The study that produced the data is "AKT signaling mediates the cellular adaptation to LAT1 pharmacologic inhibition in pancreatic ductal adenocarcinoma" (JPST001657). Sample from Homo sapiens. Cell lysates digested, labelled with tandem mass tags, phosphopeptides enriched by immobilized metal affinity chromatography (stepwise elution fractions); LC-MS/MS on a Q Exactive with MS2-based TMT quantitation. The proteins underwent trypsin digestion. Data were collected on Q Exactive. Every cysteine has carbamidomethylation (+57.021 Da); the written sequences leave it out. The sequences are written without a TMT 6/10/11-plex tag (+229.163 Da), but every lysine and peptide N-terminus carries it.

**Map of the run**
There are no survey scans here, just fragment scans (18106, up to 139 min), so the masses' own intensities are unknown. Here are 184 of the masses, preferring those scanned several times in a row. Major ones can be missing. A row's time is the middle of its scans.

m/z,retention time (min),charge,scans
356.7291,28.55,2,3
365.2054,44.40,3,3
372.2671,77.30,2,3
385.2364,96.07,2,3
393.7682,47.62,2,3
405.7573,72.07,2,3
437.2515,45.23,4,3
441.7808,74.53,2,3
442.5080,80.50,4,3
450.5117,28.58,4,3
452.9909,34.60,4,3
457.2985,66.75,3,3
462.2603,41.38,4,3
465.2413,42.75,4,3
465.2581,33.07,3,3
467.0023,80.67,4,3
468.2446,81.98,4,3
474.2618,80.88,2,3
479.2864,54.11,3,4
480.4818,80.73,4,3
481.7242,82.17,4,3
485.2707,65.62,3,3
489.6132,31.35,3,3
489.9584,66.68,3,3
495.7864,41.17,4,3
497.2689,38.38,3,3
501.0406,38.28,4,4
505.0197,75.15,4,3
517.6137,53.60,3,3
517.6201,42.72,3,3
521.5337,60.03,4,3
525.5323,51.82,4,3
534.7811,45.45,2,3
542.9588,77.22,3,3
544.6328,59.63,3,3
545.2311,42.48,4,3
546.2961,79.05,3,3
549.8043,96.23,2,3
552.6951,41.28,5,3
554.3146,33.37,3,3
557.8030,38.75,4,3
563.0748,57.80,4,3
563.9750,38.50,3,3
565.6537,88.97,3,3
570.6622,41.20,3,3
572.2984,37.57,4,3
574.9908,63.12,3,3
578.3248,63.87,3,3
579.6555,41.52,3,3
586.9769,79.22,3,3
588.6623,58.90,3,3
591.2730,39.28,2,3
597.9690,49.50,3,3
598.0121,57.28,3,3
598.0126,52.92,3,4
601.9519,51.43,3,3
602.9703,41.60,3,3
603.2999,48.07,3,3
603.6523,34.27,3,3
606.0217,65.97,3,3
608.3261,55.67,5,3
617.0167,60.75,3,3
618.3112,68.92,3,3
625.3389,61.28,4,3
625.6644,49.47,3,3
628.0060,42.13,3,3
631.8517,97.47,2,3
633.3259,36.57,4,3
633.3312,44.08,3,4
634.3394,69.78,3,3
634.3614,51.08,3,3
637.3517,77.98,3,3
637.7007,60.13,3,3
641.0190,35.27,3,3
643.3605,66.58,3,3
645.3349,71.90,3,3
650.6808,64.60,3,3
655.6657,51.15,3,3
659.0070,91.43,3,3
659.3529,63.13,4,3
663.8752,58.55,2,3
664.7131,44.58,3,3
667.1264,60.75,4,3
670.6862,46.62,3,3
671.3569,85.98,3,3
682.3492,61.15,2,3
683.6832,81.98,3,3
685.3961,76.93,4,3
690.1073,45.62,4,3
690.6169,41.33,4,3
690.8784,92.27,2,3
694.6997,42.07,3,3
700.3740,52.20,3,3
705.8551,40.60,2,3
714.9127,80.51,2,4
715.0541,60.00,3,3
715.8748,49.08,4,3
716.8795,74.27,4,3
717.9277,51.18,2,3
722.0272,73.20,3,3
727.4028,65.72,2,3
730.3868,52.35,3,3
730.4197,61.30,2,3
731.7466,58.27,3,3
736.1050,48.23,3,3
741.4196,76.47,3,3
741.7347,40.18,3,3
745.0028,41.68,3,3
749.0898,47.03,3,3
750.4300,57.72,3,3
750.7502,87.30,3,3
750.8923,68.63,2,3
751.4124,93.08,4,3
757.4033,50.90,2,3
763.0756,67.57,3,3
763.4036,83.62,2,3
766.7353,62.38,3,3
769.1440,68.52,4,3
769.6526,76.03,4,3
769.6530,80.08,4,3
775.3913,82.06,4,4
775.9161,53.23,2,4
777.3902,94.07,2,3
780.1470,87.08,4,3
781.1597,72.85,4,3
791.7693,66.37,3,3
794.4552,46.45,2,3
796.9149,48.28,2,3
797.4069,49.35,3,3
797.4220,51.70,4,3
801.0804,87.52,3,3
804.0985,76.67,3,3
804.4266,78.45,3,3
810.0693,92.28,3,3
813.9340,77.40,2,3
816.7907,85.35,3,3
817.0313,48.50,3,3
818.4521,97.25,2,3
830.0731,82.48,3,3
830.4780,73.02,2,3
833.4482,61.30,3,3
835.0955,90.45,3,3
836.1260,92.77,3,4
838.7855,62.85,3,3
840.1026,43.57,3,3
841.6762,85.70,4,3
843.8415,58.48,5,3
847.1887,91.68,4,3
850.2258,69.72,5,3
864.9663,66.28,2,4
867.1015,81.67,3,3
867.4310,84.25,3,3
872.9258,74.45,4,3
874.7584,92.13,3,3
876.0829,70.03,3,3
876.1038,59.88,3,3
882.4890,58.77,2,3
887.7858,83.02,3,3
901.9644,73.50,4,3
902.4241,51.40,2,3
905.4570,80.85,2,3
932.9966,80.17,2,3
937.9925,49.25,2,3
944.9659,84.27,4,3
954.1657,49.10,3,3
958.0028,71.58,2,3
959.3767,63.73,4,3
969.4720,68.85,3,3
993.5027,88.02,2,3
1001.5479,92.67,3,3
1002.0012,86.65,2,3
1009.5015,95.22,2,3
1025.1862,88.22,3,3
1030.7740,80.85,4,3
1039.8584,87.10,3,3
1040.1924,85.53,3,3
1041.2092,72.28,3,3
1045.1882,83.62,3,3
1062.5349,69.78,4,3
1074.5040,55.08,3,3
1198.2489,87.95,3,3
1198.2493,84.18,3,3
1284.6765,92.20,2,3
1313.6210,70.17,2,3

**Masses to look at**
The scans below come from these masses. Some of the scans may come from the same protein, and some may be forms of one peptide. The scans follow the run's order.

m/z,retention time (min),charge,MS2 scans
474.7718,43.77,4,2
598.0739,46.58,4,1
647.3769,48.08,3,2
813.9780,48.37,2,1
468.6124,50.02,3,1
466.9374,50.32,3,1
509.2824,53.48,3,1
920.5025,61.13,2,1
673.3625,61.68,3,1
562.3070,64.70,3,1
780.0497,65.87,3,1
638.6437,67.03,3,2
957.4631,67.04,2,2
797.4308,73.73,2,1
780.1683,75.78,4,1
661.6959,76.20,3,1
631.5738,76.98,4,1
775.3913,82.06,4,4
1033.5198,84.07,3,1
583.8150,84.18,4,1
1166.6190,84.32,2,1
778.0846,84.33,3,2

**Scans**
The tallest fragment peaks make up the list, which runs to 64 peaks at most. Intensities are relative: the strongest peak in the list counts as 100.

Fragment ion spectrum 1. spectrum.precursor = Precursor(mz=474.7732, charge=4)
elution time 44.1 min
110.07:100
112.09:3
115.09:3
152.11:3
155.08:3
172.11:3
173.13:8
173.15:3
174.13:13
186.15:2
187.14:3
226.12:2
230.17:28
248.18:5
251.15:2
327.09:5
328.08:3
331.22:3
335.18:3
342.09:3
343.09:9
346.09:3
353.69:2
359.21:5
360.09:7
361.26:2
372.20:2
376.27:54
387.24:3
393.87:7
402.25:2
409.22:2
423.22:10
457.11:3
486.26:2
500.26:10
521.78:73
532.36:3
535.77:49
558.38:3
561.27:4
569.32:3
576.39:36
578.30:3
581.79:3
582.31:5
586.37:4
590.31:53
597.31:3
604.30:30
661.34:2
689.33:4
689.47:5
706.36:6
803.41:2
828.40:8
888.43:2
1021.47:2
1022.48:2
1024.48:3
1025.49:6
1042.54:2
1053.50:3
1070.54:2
Ions assigned:
110.07 imm. H
112.09 imm. R-NH3
155.08 int. PG
226.12 int. PGA
230.17 whole tag
251.15 int. HL
331.22 a1
359.21 b1
372.20 int. SQR
376.27 y1
423.22 b5²⁺
500.26 b7²⁺
535.77 b8²⁺
558.38 y3-H2O
561.27 b3
576.39 y3
604.30 b9²⁺
689.33 b4
689.47 y4
828.40 b5-NH3
1042.54 a8
1070.54 b8
Proposed sequence: EDSQRPGAHLTVK
Conf.: firm, 99%

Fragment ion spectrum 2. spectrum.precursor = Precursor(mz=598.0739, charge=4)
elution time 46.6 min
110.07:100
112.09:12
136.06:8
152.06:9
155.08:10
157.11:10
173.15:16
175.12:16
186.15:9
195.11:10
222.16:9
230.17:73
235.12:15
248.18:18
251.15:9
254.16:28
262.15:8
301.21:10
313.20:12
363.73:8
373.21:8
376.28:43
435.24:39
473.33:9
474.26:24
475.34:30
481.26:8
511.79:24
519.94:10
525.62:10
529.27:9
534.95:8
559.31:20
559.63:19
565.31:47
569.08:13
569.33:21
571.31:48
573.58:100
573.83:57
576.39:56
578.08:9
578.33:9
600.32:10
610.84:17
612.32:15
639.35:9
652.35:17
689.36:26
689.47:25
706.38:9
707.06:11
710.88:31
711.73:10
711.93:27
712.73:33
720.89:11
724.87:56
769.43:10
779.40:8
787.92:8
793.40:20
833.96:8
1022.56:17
Compared with scan 1, the neutral mass is about 493.20 Da heavier. Recurring here: that scan's y1, y3 and y4.
Ions assigned:
110.07 imm. H
112.09 imm. R-NH3
230.17 whole tag
301.21 b1
313.20 b4-H3PO4²⁺
376.28 y1
435.24 b6-H3PO4²⁺
475.34 y2
573.58 precursor-H3PO4⁴⁺
573.83 precursor-H3PO4⁴⁺ 13C
576.39 y3
689.47 y4
711.93 y11²⁺
769.43 y12²⁺
833.96 y13²⁺
Proposed sequence: AVS(ph)REDSQRPGAHLTVK
Conf.: firm, 99%

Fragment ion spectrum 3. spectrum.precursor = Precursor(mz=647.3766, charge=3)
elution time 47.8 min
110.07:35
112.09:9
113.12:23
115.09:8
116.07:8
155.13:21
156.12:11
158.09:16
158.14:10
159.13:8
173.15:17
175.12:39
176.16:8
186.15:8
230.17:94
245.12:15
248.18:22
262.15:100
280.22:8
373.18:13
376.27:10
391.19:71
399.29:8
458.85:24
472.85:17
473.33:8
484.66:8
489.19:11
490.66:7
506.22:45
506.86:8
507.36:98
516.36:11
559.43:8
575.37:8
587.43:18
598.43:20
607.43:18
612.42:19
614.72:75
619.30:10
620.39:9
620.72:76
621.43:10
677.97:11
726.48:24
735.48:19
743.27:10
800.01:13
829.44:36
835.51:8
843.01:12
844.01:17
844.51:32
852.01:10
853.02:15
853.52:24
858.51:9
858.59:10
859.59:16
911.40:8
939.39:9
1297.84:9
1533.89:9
Ions assigned: no assignments
Proposed sequence: no confident match

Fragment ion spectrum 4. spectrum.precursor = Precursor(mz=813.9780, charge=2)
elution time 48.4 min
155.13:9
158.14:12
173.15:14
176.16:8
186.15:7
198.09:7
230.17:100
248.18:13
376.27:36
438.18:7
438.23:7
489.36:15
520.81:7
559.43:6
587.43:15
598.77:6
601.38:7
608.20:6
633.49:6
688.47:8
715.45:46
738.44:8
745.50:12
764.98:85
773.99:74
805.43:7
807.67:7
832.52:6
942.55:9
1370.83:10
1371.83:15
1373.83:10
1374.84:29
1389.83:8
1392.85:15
Ions assigned:
230.17 whole tag
376.27 y1
489.36 y2
520.81 b6-H3PO4²⁺
559.43 a1
587.43 b1
688.47 b2
715.45 y4
745.50 b3
764.98 precursor-H3PO4²⁺
942.55 y7-H3PO4
Proposed sequence: KTGS(ph)PEIK
Conf.: firm, 99%

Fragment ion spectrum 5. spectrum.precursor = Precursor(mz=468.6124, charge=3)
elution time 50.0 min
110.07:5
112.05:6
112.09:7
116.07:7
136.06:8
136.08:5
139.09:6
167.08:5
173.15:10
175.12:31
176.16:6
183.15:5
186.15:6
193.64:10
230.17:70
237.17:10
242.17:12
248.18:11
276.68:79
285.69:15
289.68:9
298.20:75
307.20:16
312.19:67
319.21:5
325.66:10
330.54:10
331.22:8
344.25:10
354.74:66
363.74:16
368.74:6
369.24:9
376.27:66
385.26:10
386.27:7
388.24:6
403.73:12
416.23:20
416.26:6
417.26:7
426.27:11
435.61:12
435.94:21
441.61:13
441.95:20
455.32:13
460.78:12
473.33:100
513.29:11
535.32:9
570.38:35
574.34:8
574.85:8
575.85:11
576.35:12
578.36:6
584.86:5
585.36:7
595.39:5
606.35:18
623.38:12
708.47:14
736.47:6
Ions assigned:
112.09 imm. R-NH3
193.64 b1²⁺
230.17 whole tag
237.17 y2²⁺
242.17 b2²⁺
276.68 b3-H3PO4²⁺
285.69 y3²⁺
312.19 b4-H3PO4²⁺
325.66 b3²⁺
368.74 b5-H3PO4²⁺
369.24 y5-NH3²⁺
376.27 y1
386.27 b1
417.26 b6-H3PO4²⁺
455.32 y2-H2O
473.33 y2
570.38 y3
623.38 b4-H3PO4
736.47 b5-H3PO4
Proposed sequence: RPS(ph)ALPPK
Conf.: firm, 99%

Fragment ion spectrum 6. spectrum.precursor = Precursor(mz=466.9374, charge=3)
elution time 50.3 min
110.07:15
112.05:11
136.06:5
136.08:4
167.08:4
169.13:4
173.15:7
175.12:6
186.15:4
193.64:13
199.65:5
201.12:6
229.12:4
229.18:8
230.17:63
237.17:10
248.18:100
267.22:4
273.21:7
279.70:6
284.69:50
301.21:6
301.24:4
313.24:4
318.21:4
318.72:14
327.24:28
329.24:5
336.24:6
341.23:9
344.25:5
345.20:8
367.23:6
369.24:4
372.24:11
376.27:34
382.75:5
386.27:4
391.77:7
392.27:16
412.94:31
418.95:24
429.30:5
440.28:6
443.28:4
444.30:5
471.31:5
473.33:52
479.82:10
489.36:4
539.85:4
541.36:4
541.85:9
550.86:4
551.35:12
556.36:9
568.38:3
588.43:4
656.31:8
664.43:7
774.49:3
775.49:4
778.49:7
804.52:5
Ions assigned:
193.64 b1²⁺
230.17 whole tag
237.17 y2²⁺
284.69 b3-H3PO4²⁺
341.23 b4-H3PO4²⁺
367.23 y4²⁺
376.27 y1
386.27 b1
473.33 y2
556.36 y3-CH4SO
568.38 b3-H3PO4
Proposed sequence: RVT(ph)IM(ox)PK
Conf.: firm, 98%

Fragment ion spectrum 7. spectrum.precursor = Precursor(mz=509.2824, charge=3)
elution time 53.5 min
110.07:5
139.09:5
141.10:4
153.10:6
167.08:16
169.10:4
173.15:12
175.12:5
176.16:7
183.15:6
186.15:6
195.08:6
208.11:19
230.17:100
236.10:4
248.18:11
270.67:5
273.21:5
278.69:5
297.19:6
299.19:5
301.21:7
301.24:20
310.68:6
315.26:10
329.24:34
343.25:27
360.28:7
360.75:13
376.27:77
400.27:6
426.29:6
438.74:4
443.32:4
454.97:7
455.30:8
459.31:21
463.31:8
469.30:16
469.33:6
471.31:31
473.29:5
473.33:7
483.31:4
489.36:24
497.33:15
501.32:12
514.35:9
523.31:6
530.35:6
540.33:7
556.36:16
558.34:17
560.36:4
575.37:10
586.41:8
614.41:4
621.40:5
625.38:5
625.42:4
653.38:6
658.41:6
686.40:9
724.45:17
Ions assigned: no assignments
Proposed sequence: unassigned

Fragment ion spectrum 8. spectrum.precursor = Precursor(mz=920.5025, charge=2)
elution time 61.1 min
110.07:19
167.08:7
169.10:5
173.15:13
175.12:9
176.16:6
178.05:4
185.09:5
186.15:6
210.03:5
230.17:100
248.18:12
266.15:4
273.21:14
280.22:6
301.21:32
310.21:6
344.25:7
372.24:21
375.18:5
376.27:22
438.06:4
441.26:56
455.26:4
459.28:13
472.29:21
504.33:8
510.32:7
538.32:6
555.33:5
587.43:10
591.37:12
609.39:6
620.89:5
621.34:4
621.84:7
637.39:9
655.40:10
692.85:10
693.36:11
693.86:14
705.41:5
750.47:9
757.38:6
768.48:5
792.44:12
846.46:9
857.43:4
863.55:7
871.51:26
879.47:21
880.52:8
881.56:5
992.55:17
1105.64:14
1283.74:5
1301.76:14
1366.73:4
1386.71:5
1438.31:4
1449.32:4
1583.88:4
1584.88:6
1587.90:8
Ions assigned:
230.17 whole tag
273.21 a1
301.21 b1
310.21 int. PVL
344.25 a2
372.24 b2
376.27 y1
441.26 b3-H3PO4
504.33 y2
538.32 b4-H3PO4
591.37 y3
637.39 b5-H3PO4
705.41 y4
750.47 b6-H3PO4
792.44 y5
863.55 b7-H3PO4
871.51 precursor-H3PO4²⁺
879.47 y6
992.55 y7
1105.64 y8
1283.74 y10-H2O
1301.76 y10
Proposed sequence: AAS(ph)PVLLSSNSQK
Conf.: firm, 99%

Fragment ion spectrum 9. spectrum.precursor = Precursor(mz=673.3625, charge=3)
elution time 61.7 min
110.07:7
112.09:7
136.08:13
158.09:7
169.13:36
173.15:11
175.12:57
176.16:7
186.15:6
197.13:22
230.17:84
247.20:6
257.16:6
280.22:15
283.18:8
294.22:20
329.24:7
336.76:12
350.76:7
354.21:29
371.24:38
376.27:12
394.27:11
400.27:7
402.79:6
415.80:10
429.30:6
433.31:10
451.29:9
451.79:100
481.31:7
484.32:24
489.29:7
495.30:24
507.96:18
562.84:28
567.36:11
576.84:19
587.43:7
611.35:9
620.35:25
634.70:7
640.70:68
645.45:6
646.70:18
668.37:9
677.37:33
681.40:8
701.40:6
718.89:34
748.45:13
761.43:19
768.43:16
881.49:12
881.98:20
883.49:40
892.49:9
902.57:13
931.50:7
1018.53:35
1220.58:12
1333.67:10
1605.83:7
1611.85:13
Ions assigned:
112.09 imm. R-NH3
136.08 imm. Y
158.09 y1-NH3
169.13 int. PV-CO
175.12 y1
197.13 int. PV
230.17 whole tag
257.16 y2-NH3
294.22 b1²⁺
350.76 b2²⁺
354.21 y3-NH3
371.24 y3
394.27 b3²⁺
451.79 b4²⁺
484.32 y4
495.30 b5²⁺
567.36 y5-H3PO4
576.84 b6²⁺
587.43 b1
611.35 b7-H2O²⁺
620.35 b7²⁺
640.70 precursor-H3PO4³⁺
668.37 b8-H2O²⁺
677.37 b8²⁺
681.40 y6-H3PO4
718.89 b9-H3PO4²⁺
768.43 y7-H3PO4
902.57 b4
931.50 y8-H3PO4
1018.53 y9-H3PO4
1220.58 y11-H3PO4
1333.67 y12-H3PO4
Proposed sequence: KLSDSYSNT(ph)LPVR
Conf.: firm, 98%

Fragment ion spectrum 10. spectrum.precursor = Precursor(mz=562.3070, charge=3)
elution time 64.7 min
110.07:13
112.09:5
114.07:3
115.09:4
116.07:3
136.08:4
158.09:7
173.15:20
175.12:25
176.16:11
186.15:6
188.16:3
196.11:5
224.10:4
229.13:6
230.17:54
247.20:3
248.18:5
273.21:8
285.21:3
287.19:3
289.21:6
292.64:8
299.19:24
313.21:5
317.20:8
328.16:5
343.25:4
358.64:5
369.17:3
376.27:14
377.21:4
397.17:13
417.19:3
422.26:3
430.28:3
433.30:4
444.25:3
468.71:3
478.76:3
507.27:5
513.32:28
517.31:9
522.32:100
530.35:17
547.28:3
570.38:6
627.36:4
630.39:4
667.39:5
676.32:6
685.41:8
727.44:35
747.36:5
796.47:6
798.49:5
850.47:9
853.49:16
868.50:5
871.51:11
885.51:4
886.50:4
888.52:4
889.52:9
Ions assigned: no assignments
Proposed sequence: no confident match

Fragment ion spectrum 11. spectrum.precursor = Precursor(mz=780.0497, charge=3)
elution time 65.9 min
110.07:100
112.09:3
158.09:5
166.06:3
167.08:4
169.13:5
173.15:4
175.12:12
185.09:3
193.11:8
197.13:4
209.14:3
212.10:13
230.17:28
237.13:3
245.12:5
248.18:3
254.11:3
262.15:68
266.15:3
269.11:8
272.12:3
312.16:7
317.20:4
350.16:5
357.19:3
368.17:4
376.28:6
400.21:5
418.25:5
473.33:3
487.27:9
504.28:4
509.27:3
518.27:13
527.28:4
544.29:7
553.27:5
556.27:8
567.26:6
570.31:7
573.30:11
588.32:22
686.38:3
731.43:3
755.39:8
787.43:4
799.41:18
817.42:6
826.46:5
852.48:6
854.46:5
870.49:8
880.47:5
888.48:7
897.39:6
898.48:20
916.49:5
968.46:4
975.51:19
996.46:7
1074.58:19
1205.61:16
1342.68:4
Ions assigned:
110.07 imm. H
112.09 imm. R-NH3
158.09 y1-NH3
169.13 int. PV-CO
175.12 y1
197.13 int. PV
209.14 int. VH-CO
212.10 int. PN
230.17 whole tag
237.13 int. VH
245.12 y2-NH3
262.15 y2
269.11 int. HM
312.16 int. PVD
317.20 b1
368.17 int. VHM
418.25 b2
487.27 b3-H2O
518.27 b8-H3PO4²⁺
556.27 y5-NH3
567.26 b8²⁺
573.30 y5
588.32 b4-H3PO4
686.38 y6
787.43 y7
799.41 b6-H3PO4
888.48 y8
897.39 b6
898.48 b7-H3PO4
968.46 a7
975.51 y9
996.46 b7
1074.58 y10
1205.61 y11
1342.68 y12
Proposed sequence: STST(ph)PNVHMVSTTLPVDSR
Conf.: tentative, 50%
Competing matches: STS(ph)TPNVHMVSTTLPVDSR, tentative, 45%
The doubt is over which residue is modified.

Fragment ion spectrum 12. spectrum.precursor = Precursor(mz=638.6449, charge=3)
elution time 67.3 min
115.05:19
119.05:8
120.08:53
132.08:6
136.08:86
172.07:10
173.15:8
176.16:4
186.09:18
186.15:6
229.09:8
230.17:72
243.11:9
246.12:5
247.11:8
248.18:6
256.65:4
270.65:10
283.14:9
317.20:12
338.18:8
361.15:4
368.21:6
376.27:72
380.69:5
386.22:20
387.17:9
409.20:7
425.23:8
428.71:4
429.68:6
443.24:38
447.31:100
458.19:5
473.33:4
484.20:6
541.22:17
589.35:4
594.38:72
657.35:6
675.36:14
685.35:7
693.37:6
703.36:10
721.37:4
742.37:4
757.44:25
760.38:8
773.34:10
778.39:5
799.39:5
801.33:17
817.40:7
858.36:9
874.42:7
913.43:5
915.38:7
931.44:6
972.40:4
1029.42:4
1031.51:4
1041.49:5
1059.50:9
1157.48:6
Ions assigned:
115.05 int. GG
120.08 imm. F
136.08 imm. Y
172.07 int. GGG
186.09 int. GQ
229.09 int. GGGG
230.17 whole tag
243.11 int. GGQ
317.20 b1
376.27 y1
386.22 b2-H3PO4
443.24 b3-H3PO4
447.31 y2
484.20 b2
541.22 b3
594.38 y3
703.36 b5-H3PO4
757.44 y4
760.38 b6-H3PO4
773.34 a5
801.33 b5
817.40 b7-H3PO4
858.36 b6
874.42 b8-H3PO4
915.38 b7
931.44 b9-H3PO4
972.40 b8
1029.42 b9
1059.50 b10-H3PO4
1157.48 b10
Proposed sequence: SS(ph)GPYGGGGQYFAK
Conf.: good, 95%

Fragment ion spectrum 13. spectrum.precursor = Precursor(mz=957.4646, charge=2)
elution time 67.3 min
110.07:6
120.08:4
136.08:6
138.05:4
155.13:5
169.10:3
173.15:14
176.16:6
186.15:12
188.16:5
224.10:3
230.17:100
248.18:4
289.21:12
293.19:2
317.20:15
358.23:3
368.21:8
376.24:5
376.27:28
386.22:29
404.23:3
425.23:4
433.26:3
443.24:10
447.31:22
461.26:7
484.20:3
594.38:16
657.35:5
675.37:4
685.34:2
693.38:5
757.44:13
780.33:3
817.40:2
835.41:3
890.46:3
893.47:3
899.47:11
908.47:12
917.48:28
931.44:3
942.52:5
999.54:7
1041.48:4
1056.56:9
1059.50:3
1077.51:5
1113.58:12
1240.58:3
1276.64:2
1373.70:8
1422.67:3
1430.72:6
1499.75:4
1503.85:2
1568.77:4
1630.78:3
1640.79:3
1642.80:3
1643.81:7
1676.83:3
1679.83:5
Same neutral mass as scan 12, in a different charge state and at about the same time. The peaks in common include that scan's b1, b2, y1, y2, y3 and y4.
Ions assigned:
120.08 imm. F
136.08 imm. Y
230.17 whole tag
289.21 a1
317.20 b1
376.27 y1
386.22 b2-H3PO4
443.24 b3-H3PO4
447.31 y2
484.20 b2
594.38 y3
757.44 y4
817.40 b7-H3PO4
908.47 precursor-H3PO4²⁺
931.44 b9-H3PO4
942.52 y6
999.54 y7
1056.56 y8
1059.50 b10-H3PO4
1113.58 y9
1276.64 y10
1373.70 y11
1430.72 y12
1499.75 y13-H3PO4
Proposed sequence: SS(ph)GPYGGGGQYFAK
Conf.: firm, 98%

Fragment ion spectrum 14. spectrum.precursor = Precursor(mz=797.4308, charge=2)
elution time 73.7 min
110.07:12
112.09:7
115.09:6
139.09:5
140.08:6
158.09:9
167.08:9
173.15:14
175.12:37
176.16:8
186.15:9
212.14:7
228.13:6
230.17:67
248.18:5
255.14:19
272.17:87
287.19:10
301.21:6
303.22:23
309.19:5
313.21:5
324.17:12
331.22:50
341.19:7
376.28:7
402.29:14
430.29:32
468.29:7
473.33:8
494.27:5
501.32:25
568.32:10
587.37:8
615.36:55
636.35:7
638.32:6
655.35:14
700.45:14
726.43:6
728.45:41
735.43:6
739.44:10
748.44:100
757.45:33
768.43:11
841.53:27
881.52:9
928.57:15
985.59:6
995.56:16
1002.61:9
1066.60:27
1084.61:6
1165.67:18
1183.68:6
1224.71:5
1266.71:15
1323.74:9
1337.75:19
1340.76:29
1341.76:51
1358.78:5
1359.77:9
Ions assigned: no assignments
Proposed sequence: no confident match

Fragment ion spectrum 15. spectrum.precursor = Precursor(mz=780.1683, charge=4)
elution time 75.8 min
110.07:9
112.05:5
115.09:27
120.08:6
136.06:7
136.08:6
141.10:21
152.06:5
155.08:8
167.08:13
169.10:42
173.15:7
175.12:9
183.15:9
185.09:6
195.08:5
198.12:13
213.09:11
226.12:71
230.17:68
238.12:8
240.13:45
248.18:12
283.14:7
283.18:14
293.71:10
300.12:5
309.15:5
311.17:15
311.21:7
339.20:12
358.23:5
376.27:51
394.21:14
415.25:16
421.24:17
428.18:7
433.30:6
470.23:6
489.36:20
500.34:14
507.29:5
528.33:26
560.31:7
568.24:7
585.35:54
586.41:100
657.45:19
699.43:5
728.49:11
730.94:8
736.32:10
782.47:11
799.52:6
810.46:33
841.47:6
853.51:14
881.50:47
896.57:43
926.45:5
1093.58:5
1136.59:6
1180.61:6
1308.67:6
Ions assigned: no assignments
Proposed sequence: not identified

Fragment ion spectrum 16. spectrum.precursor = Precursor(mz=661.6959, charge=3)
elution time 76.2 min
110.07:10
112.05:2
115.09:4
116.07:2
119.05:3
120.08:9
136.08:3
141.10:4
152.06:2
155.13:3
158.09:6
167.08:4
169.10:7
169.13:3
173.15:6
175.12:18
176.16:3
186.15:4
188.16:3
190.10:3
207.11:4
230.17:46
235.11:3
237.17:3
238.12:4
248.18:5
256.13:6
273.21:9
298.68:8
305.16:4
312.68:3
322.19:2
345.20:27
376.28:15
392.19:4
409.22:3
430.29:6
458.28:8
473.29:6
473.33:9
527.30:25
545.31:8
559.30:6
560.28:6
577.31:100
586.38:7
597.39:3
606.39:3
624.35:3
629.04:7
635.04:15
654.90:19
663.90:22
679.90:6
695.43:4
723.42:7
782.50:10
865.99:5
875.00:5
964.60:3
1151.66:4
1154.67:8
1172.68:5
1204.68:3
Ions assigned:
120.08 imm. F
141.10 int. PA-CO
158.09 y1-NH3
169.10 int. PA
175.12 y1
207.11 int. SF-CO
230.17 whole tag
235.11 int. SF
238.12 int. PAS-H2O
256.13 int. PAS
305.16 y2-NH3
322.19 y2
345.20 b1
392.19 y3-NH3
409.22 y3
430.29 a2
458.28 b2
473.29 int. KD
527.30 b3-H3PO4
559.30 y5-H2O
560.28 y5-NH3
577.31 y5
586.38 int. LKD
597.39 b7-H3PO4²⁺
624.35 b4-H3PO4
629.04 precursor-H3PO4³⁺
654.90 b8-H3PO4²⁺
679.90 y10²⁺
723.42 b5-H3PO4
782.50 int. PVLKD
Proposed sequence: DIS(ph)PVLKDPASFR
Conf.: firm, 99%

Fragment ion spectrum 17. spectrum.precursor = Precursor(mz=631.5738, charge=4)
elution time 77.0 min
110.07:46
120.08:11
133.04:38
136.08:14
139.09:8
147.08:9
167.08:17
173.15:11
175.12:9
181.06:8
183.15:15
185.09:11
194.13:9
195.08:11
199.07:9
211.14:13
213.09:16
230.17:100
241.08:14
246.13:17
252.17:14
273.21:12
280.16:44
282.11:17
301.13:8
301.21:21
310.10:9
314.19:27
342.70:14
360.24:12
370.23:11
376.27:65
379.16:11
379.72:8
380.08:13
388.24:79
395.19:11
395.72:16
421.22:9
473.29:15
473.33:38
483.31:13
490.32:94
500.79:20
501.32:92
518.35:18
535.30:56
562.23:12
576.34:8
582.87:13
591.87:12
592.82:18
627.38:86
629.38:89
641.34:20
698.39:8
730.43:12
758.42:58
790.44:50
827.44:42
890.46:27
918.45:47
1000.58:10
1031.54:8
Ions assigned:
110.07 imm. H
133.04 imm. C(cam)
136.08 imm. Y
183.15 int. LP-CO
185.09 int. PD-CO
211.14 int. LP
213.09 int. PD
230.17 whole tag
273.21 a1
301.13 int. YH
301.21 b1
314.19 y3²⁺
360.24 a2
370.23 b2-H2O
376.27 y1
380.08 int. PDS(ph)
388.24 b2
395.72 y4²⁺
473.29 y2-NH3
473.33 a3
483.31 b3-H2O
490.32 y2
500.79 y6²⁺
501.32 b3
535.30 y7-H3PO4²⁺
592.82 y8-H3PO4²⁺
627.38 y3
629.38 b4
641.34 y9-H3PO4²⁺
730.43 a5
758.42 b5
790.44 y4
890.46 a6
918.45 b6
1000.58 y6
1031.54 b7
Proposed sequence: ASIQECILPDS(ph)PLYHNK
Conf.: firm, 99%

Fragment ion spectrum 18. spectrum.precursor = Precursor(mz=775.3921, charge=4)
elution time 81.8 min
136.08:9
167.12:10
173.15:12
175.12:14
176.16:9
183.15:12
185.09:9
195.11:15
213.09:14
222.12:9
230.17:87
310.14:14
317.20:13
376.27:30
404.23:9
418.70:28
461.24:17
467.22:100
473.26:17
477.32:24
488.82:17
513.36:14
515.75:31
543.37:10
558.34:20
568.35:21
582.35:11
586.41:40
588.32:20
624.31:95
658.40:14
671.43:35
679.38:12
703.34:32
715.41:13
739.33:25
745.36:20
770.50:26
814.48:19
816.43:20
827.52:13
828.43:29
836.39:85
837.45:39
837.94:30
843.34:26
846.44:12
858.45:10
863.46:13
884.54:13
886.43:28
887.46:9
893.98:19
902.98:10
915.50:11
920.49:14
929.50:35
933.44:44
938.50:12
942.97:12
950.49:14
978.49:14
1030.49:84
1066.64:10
Ions assigned:
136.08 imm. Y
167.12 int. PP-CO
175.12 y1
185.09 int. PD-CO
195.11 int. PP
213.09 int. PD
222.12 y5-H2O²⁺
230.17 whole tag
310.14 int. PPD
317.20 b1
418.70 y8²⁺
461.24 y5
467.22 y9²⁺
473.26 b3-H3PO4
515.75 y10²⁺
588.32 int. DKD
624.31 y6
703.34 int. DKDD
739.33 y7
745.36 b6-H3PO4
836.39 y8
843.34 b6
858.45 b7-H3PO4
886.43 b12²⁺
893.98 b13-H3PO4²⁺
929.50 b14-H3PO4²⁺
933.44 y9
942.97 b13²⁺
978.49 b14²⁺
1030.49 y10
Proposed sequence: SS(ph)STGNLLDKDDLAIPPPDYGAASR
Conf.: tentative, 50%
Competing matches: SSS(ph)TGNLLDKDDLAIPPPDYGAASR, speculative, 35%; SSST(ph)GNLLDKDDLAIPPPDYGAASR, speculative, 10%
The doubt is over which residue is modified.

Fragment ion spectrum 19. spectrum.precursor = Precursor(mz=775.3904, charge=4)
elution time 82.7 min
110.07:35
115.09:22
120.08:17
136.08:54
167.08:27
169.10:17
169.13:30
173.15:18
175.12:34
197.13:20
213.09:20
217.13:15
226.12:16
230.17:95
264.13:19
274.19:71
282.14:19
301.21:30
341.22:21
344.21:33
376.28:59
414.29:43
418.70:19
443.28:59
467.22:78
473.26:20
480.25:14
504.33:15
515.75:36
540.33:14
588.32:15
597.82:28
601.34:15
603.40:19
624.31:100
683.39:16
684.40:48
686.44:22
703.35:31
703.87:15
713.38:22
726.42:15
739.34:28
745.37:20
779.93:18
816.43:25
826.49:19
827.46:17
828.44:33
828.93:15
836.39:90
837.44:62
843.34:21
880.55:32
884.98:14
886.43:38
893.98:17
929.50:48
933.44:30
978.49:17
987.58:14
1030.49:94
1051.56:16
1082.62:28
Ions assigned:
136.08 imm. Y
175.12 y1
213.09 int. PD
230.17 whole tag
341.22 int. NLL
418.70 y8²⁺
467.22 y9²⁺
473.26 b3-H3PO4
515.75 y10²⁺
588.32 int. DKD
624.31 y6
703.35 int. DKDD
739.34 y7
745.37 b6-H3PO4
779.93 b11-H3PO4²⁺
836.39 y8
837.44 b12-H3PO4²⁺
843.34 b6
886.43 b12²⁺
893.98 b13-H3PO4²⁺
929.50 b14-H3PO4²⁺
933.44 y9
978.49 b14²⁺
1030.49 y10
Proposed sequence: SS(ph)STGNLLDKDDLAIPPPDYGAASR
Conf.: tentative, 40%
Competing matches: SSS(ph)TGNLLDKDDLAIPPPDYGAASR, speculative, 25%; S(ph)SSTGNLLDKDDLAIPPPDYGAASR, speculative, 20%; SSST(ph)GNLLDKDDLAIPPPDYGAASR, speculative, 10%
The doubt is over which residue is modified.

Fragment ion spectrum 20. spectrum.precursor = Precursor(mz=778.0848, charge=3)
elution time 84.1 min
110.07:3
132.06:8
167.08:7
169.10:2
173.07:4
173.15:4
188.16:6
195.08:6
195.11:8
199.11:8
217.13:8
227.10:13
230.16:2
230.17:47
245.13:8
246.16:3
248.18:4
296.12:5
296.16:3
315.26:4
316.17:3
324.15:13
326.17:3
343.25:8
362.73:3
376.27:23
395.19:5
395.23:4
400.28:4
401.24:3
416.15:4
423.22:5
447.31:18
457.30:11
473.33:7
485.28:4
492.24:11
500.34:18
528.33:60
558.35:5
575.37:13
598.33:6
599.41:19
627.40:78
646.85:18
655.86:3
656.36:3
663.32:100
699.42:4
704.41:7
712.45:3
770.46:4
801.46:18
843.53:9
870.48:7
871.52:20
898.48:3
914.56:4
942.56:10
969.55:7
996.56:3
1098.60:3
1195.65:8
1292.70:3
Ions assigned:
169.10 int. AP
195.11 int. PP
199.11 int. PE-CO
217.13 int. PF-CO
227.10 int. PE
230.17 whole tag
245.13 int. PF
315.26 a1
316.17 int. PFA
324.15 int. PPE
326.17 int. PEV
343.25 b1
376.27 y1
395.19 int. APPE
400.28 b2
401.24 y5²⁺
423.22 int. PPEV
447.31 y2
457.30 b3
485.28 y7-H3PO4²⁺
500.34 a4
528.33 b4
558.35 y3-NH3
575.37 y3
598.33 y9-H3PO4²⁺
599.41 a5
627.40 b5
646.85 y10-H3PO4²⁺
704.41 y4
801.46 y5
843.53 a7
870.48 y6-H3PO4
871.52 b7
914.56 a8
942.56 b8
969.55 y7-H3PO4
1098.60 y8-H3PO4
1195.65 y9-H3PO4
1292.70 y10-H3PO4
Proposed sequence: LGGAVPFAPPEVS(ph)PEQAK
Conf.: firm, 99%

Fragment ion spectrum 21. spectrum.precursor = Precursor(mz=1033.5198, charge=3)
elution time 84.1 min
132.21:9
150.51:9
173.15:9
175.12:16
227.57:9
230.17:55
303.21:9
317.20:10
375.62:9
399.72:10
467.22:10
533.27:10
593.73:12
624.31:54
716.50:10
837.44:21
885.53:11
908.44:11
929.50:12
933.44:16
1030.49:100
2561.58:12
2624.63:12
Ions assigned:
175.12 y1
230.17 whole tag
317.20 b1
467.22 y9²⁺
624.31 y6
837.44 b12-H3PO4²⁺
929.50 b14-H3PO4²⁺
933.44 y9
1030.49 y10
Proposed sequence: SS(ph)STGNLLDKDDLAIPPPDYGAASR
Conf.: speculative, 35%
Competing matches: SSS(ph)TGNLLDKDDLAIPPPDYGAASR, speculative, 35%; SSST(ph)GNLLDKDDLAIPPPDYGAASR, speculative, 20%
The doubt is over which residue is modified.

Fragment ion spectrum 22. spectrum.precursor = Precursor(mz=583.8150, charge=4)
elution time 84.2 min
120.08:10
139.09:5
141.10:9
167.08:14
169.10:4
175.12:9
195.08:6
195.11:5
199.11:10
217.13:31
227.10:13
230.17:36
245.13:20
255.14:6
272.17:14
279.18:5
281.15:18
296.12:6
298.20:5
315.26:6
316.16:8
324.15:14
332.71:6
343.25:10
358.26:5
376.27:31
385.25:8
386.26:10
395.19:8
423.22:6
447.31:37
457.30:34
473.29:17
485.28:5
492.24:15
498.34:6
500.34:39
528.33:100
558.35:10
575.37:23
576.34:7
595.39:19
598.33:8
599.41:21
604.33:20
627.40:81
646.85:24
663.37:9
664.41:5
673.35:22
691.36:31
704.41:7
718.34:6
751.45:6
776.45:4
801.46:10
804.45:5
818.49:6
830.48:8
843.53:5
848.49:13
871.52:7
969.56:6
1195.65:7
The same neutral mass as scan 20, at another charge and at about the same time. Shared peaks include scan 20's b4, b5, b7, y1, y2, y3, y4 and y5.
Ions assigned:
120.08 imm. F
141.10 int. AP-CO
169.10 int. AP
195.11 int. PP
199.11 int. PE-CO
217.13 int. PF-CO
227.10 int. PE
230.17 whole tag
245.13 int. PF
315.26 a1
316.16 int. PFA
324.15 int. PPE
343.25 b1
358.26 y1-H2O
376.27 y1
395.19 int. APPE
423.22 int. PPEV
447.31 y2
457.30 b3
485.28 y7-H3PO4²⁺
500.34 a4
528.33 b4
558.35 y3-NH3
575.37 y3
598.33 y9-H3PO4²⁺
599.41 a5
627.40 b5
646.85 y10-H3PO4²⁺
704.41 y4
801.46 y5
843.53 a7
871.52 b7
969.56 y7-H3PO4
1195.65 y9-H3PO4
Proposed sequence: LGGAVPFAPPEVS(ph)PEQAK
Conf.: firm, 99%

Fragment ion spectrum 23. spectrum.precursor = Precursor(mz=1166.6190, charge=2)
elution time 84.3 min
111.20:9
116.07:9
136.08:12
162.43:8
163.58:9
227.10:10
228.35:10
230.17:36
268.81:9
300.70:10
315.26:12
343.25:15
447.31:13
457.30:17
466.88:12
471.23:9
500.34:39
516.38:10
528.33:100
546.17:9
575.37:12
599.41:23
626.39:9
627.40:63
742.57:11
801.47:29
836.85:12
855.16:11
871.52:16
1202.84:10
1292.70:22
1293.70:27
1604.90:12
Same neutral mass as scan 22, in a different charge state and at about the same time. Recurring here: scan 22's b1, b3, b4, b5, b7, y2, y3 and y5.
Ions assigned:
227.10 int. PE
230.17 whole tag
315.26 a1
343.25 b1
447.31 y2
457.30 b3
500.34 a4
528.33 b4
575.37 y3
599.41 a5
627.40 b5
801.47 y5
871.52 b7
1292.70 y10-H3PO4
1293.70 y10-H3PO4 13C
Proposed sequence: LGGAVPFAPPEVS(ph)PEQAK
Conf.: firm, 99%

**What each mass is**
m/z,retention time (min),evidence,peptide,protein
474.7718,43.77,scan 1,EDSQRPGAHLTVK,HNRNPA1 (or a close relative)
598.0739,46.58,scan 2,AVS(ph)REDSQRPGAHLTVK,HNRNPA1 (or a close relative)
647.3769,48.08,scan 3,no label,-
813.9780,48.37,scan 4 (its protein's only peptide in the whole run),KTGS(ph)PEIK,NSD3 (rests on one peptide)
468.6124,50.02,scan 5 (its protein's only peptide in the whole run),RPS(ph)ALPPK,PHETA1 (rests on one peptide)
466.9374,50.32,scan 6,RVT(ph)IM(ox)PK,H3C1 (or a close relative)
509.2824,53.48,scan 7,no label,-
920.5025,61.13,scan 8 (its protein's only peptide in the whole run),AAS(ph)PVLLSSNSQK,ELK3 (rests on one peptide)
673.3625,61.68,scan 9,KLSDSYSNT(ph)LPVR,BAIAP2
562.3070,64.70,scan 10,no label,-
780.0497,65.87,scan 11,STST(ph)PNVHMVSTTLPVDSR (site uncertain),RAF1
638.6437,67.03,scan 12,SS(ph)GPYGGGGQYFAK,HNRNPA1 (or a close relative)
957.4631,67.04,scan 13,SS(ph)GPYGGGGQYFAK,HNRNPA1 (or a close relative)
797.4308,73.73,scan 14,no label,-
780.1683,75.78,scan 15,no label,-
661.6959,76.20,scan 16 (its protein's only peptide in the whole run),DIS(ph)PVLKDPASFR,APRT (rests on one peptide)
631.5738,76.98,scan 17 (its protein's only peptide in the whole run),ASIQECILPDS(ph)PLYHNK,SMPD4 (rests on one peptide)
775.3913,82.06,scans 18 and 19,SS(ph)STGNLLDKDDLAIPPPDYGAASR (site uncertain),BAIAP2
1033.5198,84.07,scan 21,SS(ph)STGNLLDKDDLAIPPPDYGAASR (site uncertain),BAIAP2
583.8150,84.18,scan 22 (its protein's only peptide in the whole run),LGGAVPFAPPEVS(ph)PEQAK,Uncharacterized protein FLJ45252 (Q6ZSR9) (rests on one peptide)
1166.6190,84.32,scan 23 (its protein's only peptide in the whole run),LGGAVPFAPPEVS(ph)PEQAK,Uncharacterized protein FLJ45252 (Q6ZSR9) (rests on one peptide)
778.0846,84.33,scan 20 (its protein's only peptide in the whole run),LGGAVPFAPPEVS(ph)PEQAK,Uncharacterized protein FLJ45252 (Q6ZSR9) (rests on one peptide)

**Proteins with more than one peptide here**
- Scans 1, 2, 12 and 13: 3 peptides of Heterogeneous nuclear ribonucleoprotein A1 (HNRNPA1, P09651). These scans cover residues 89-105 and 337-350 of its 372 residues. Each could also come from a close relative.
- Scans 9, 18, 19 and 21: 2 peptides of BAR/IMD domain-containing adapter protein 2 (BAIAP2, Q9UQB8). These scans cover residues 332-344 and 452-476 of its 552 residues.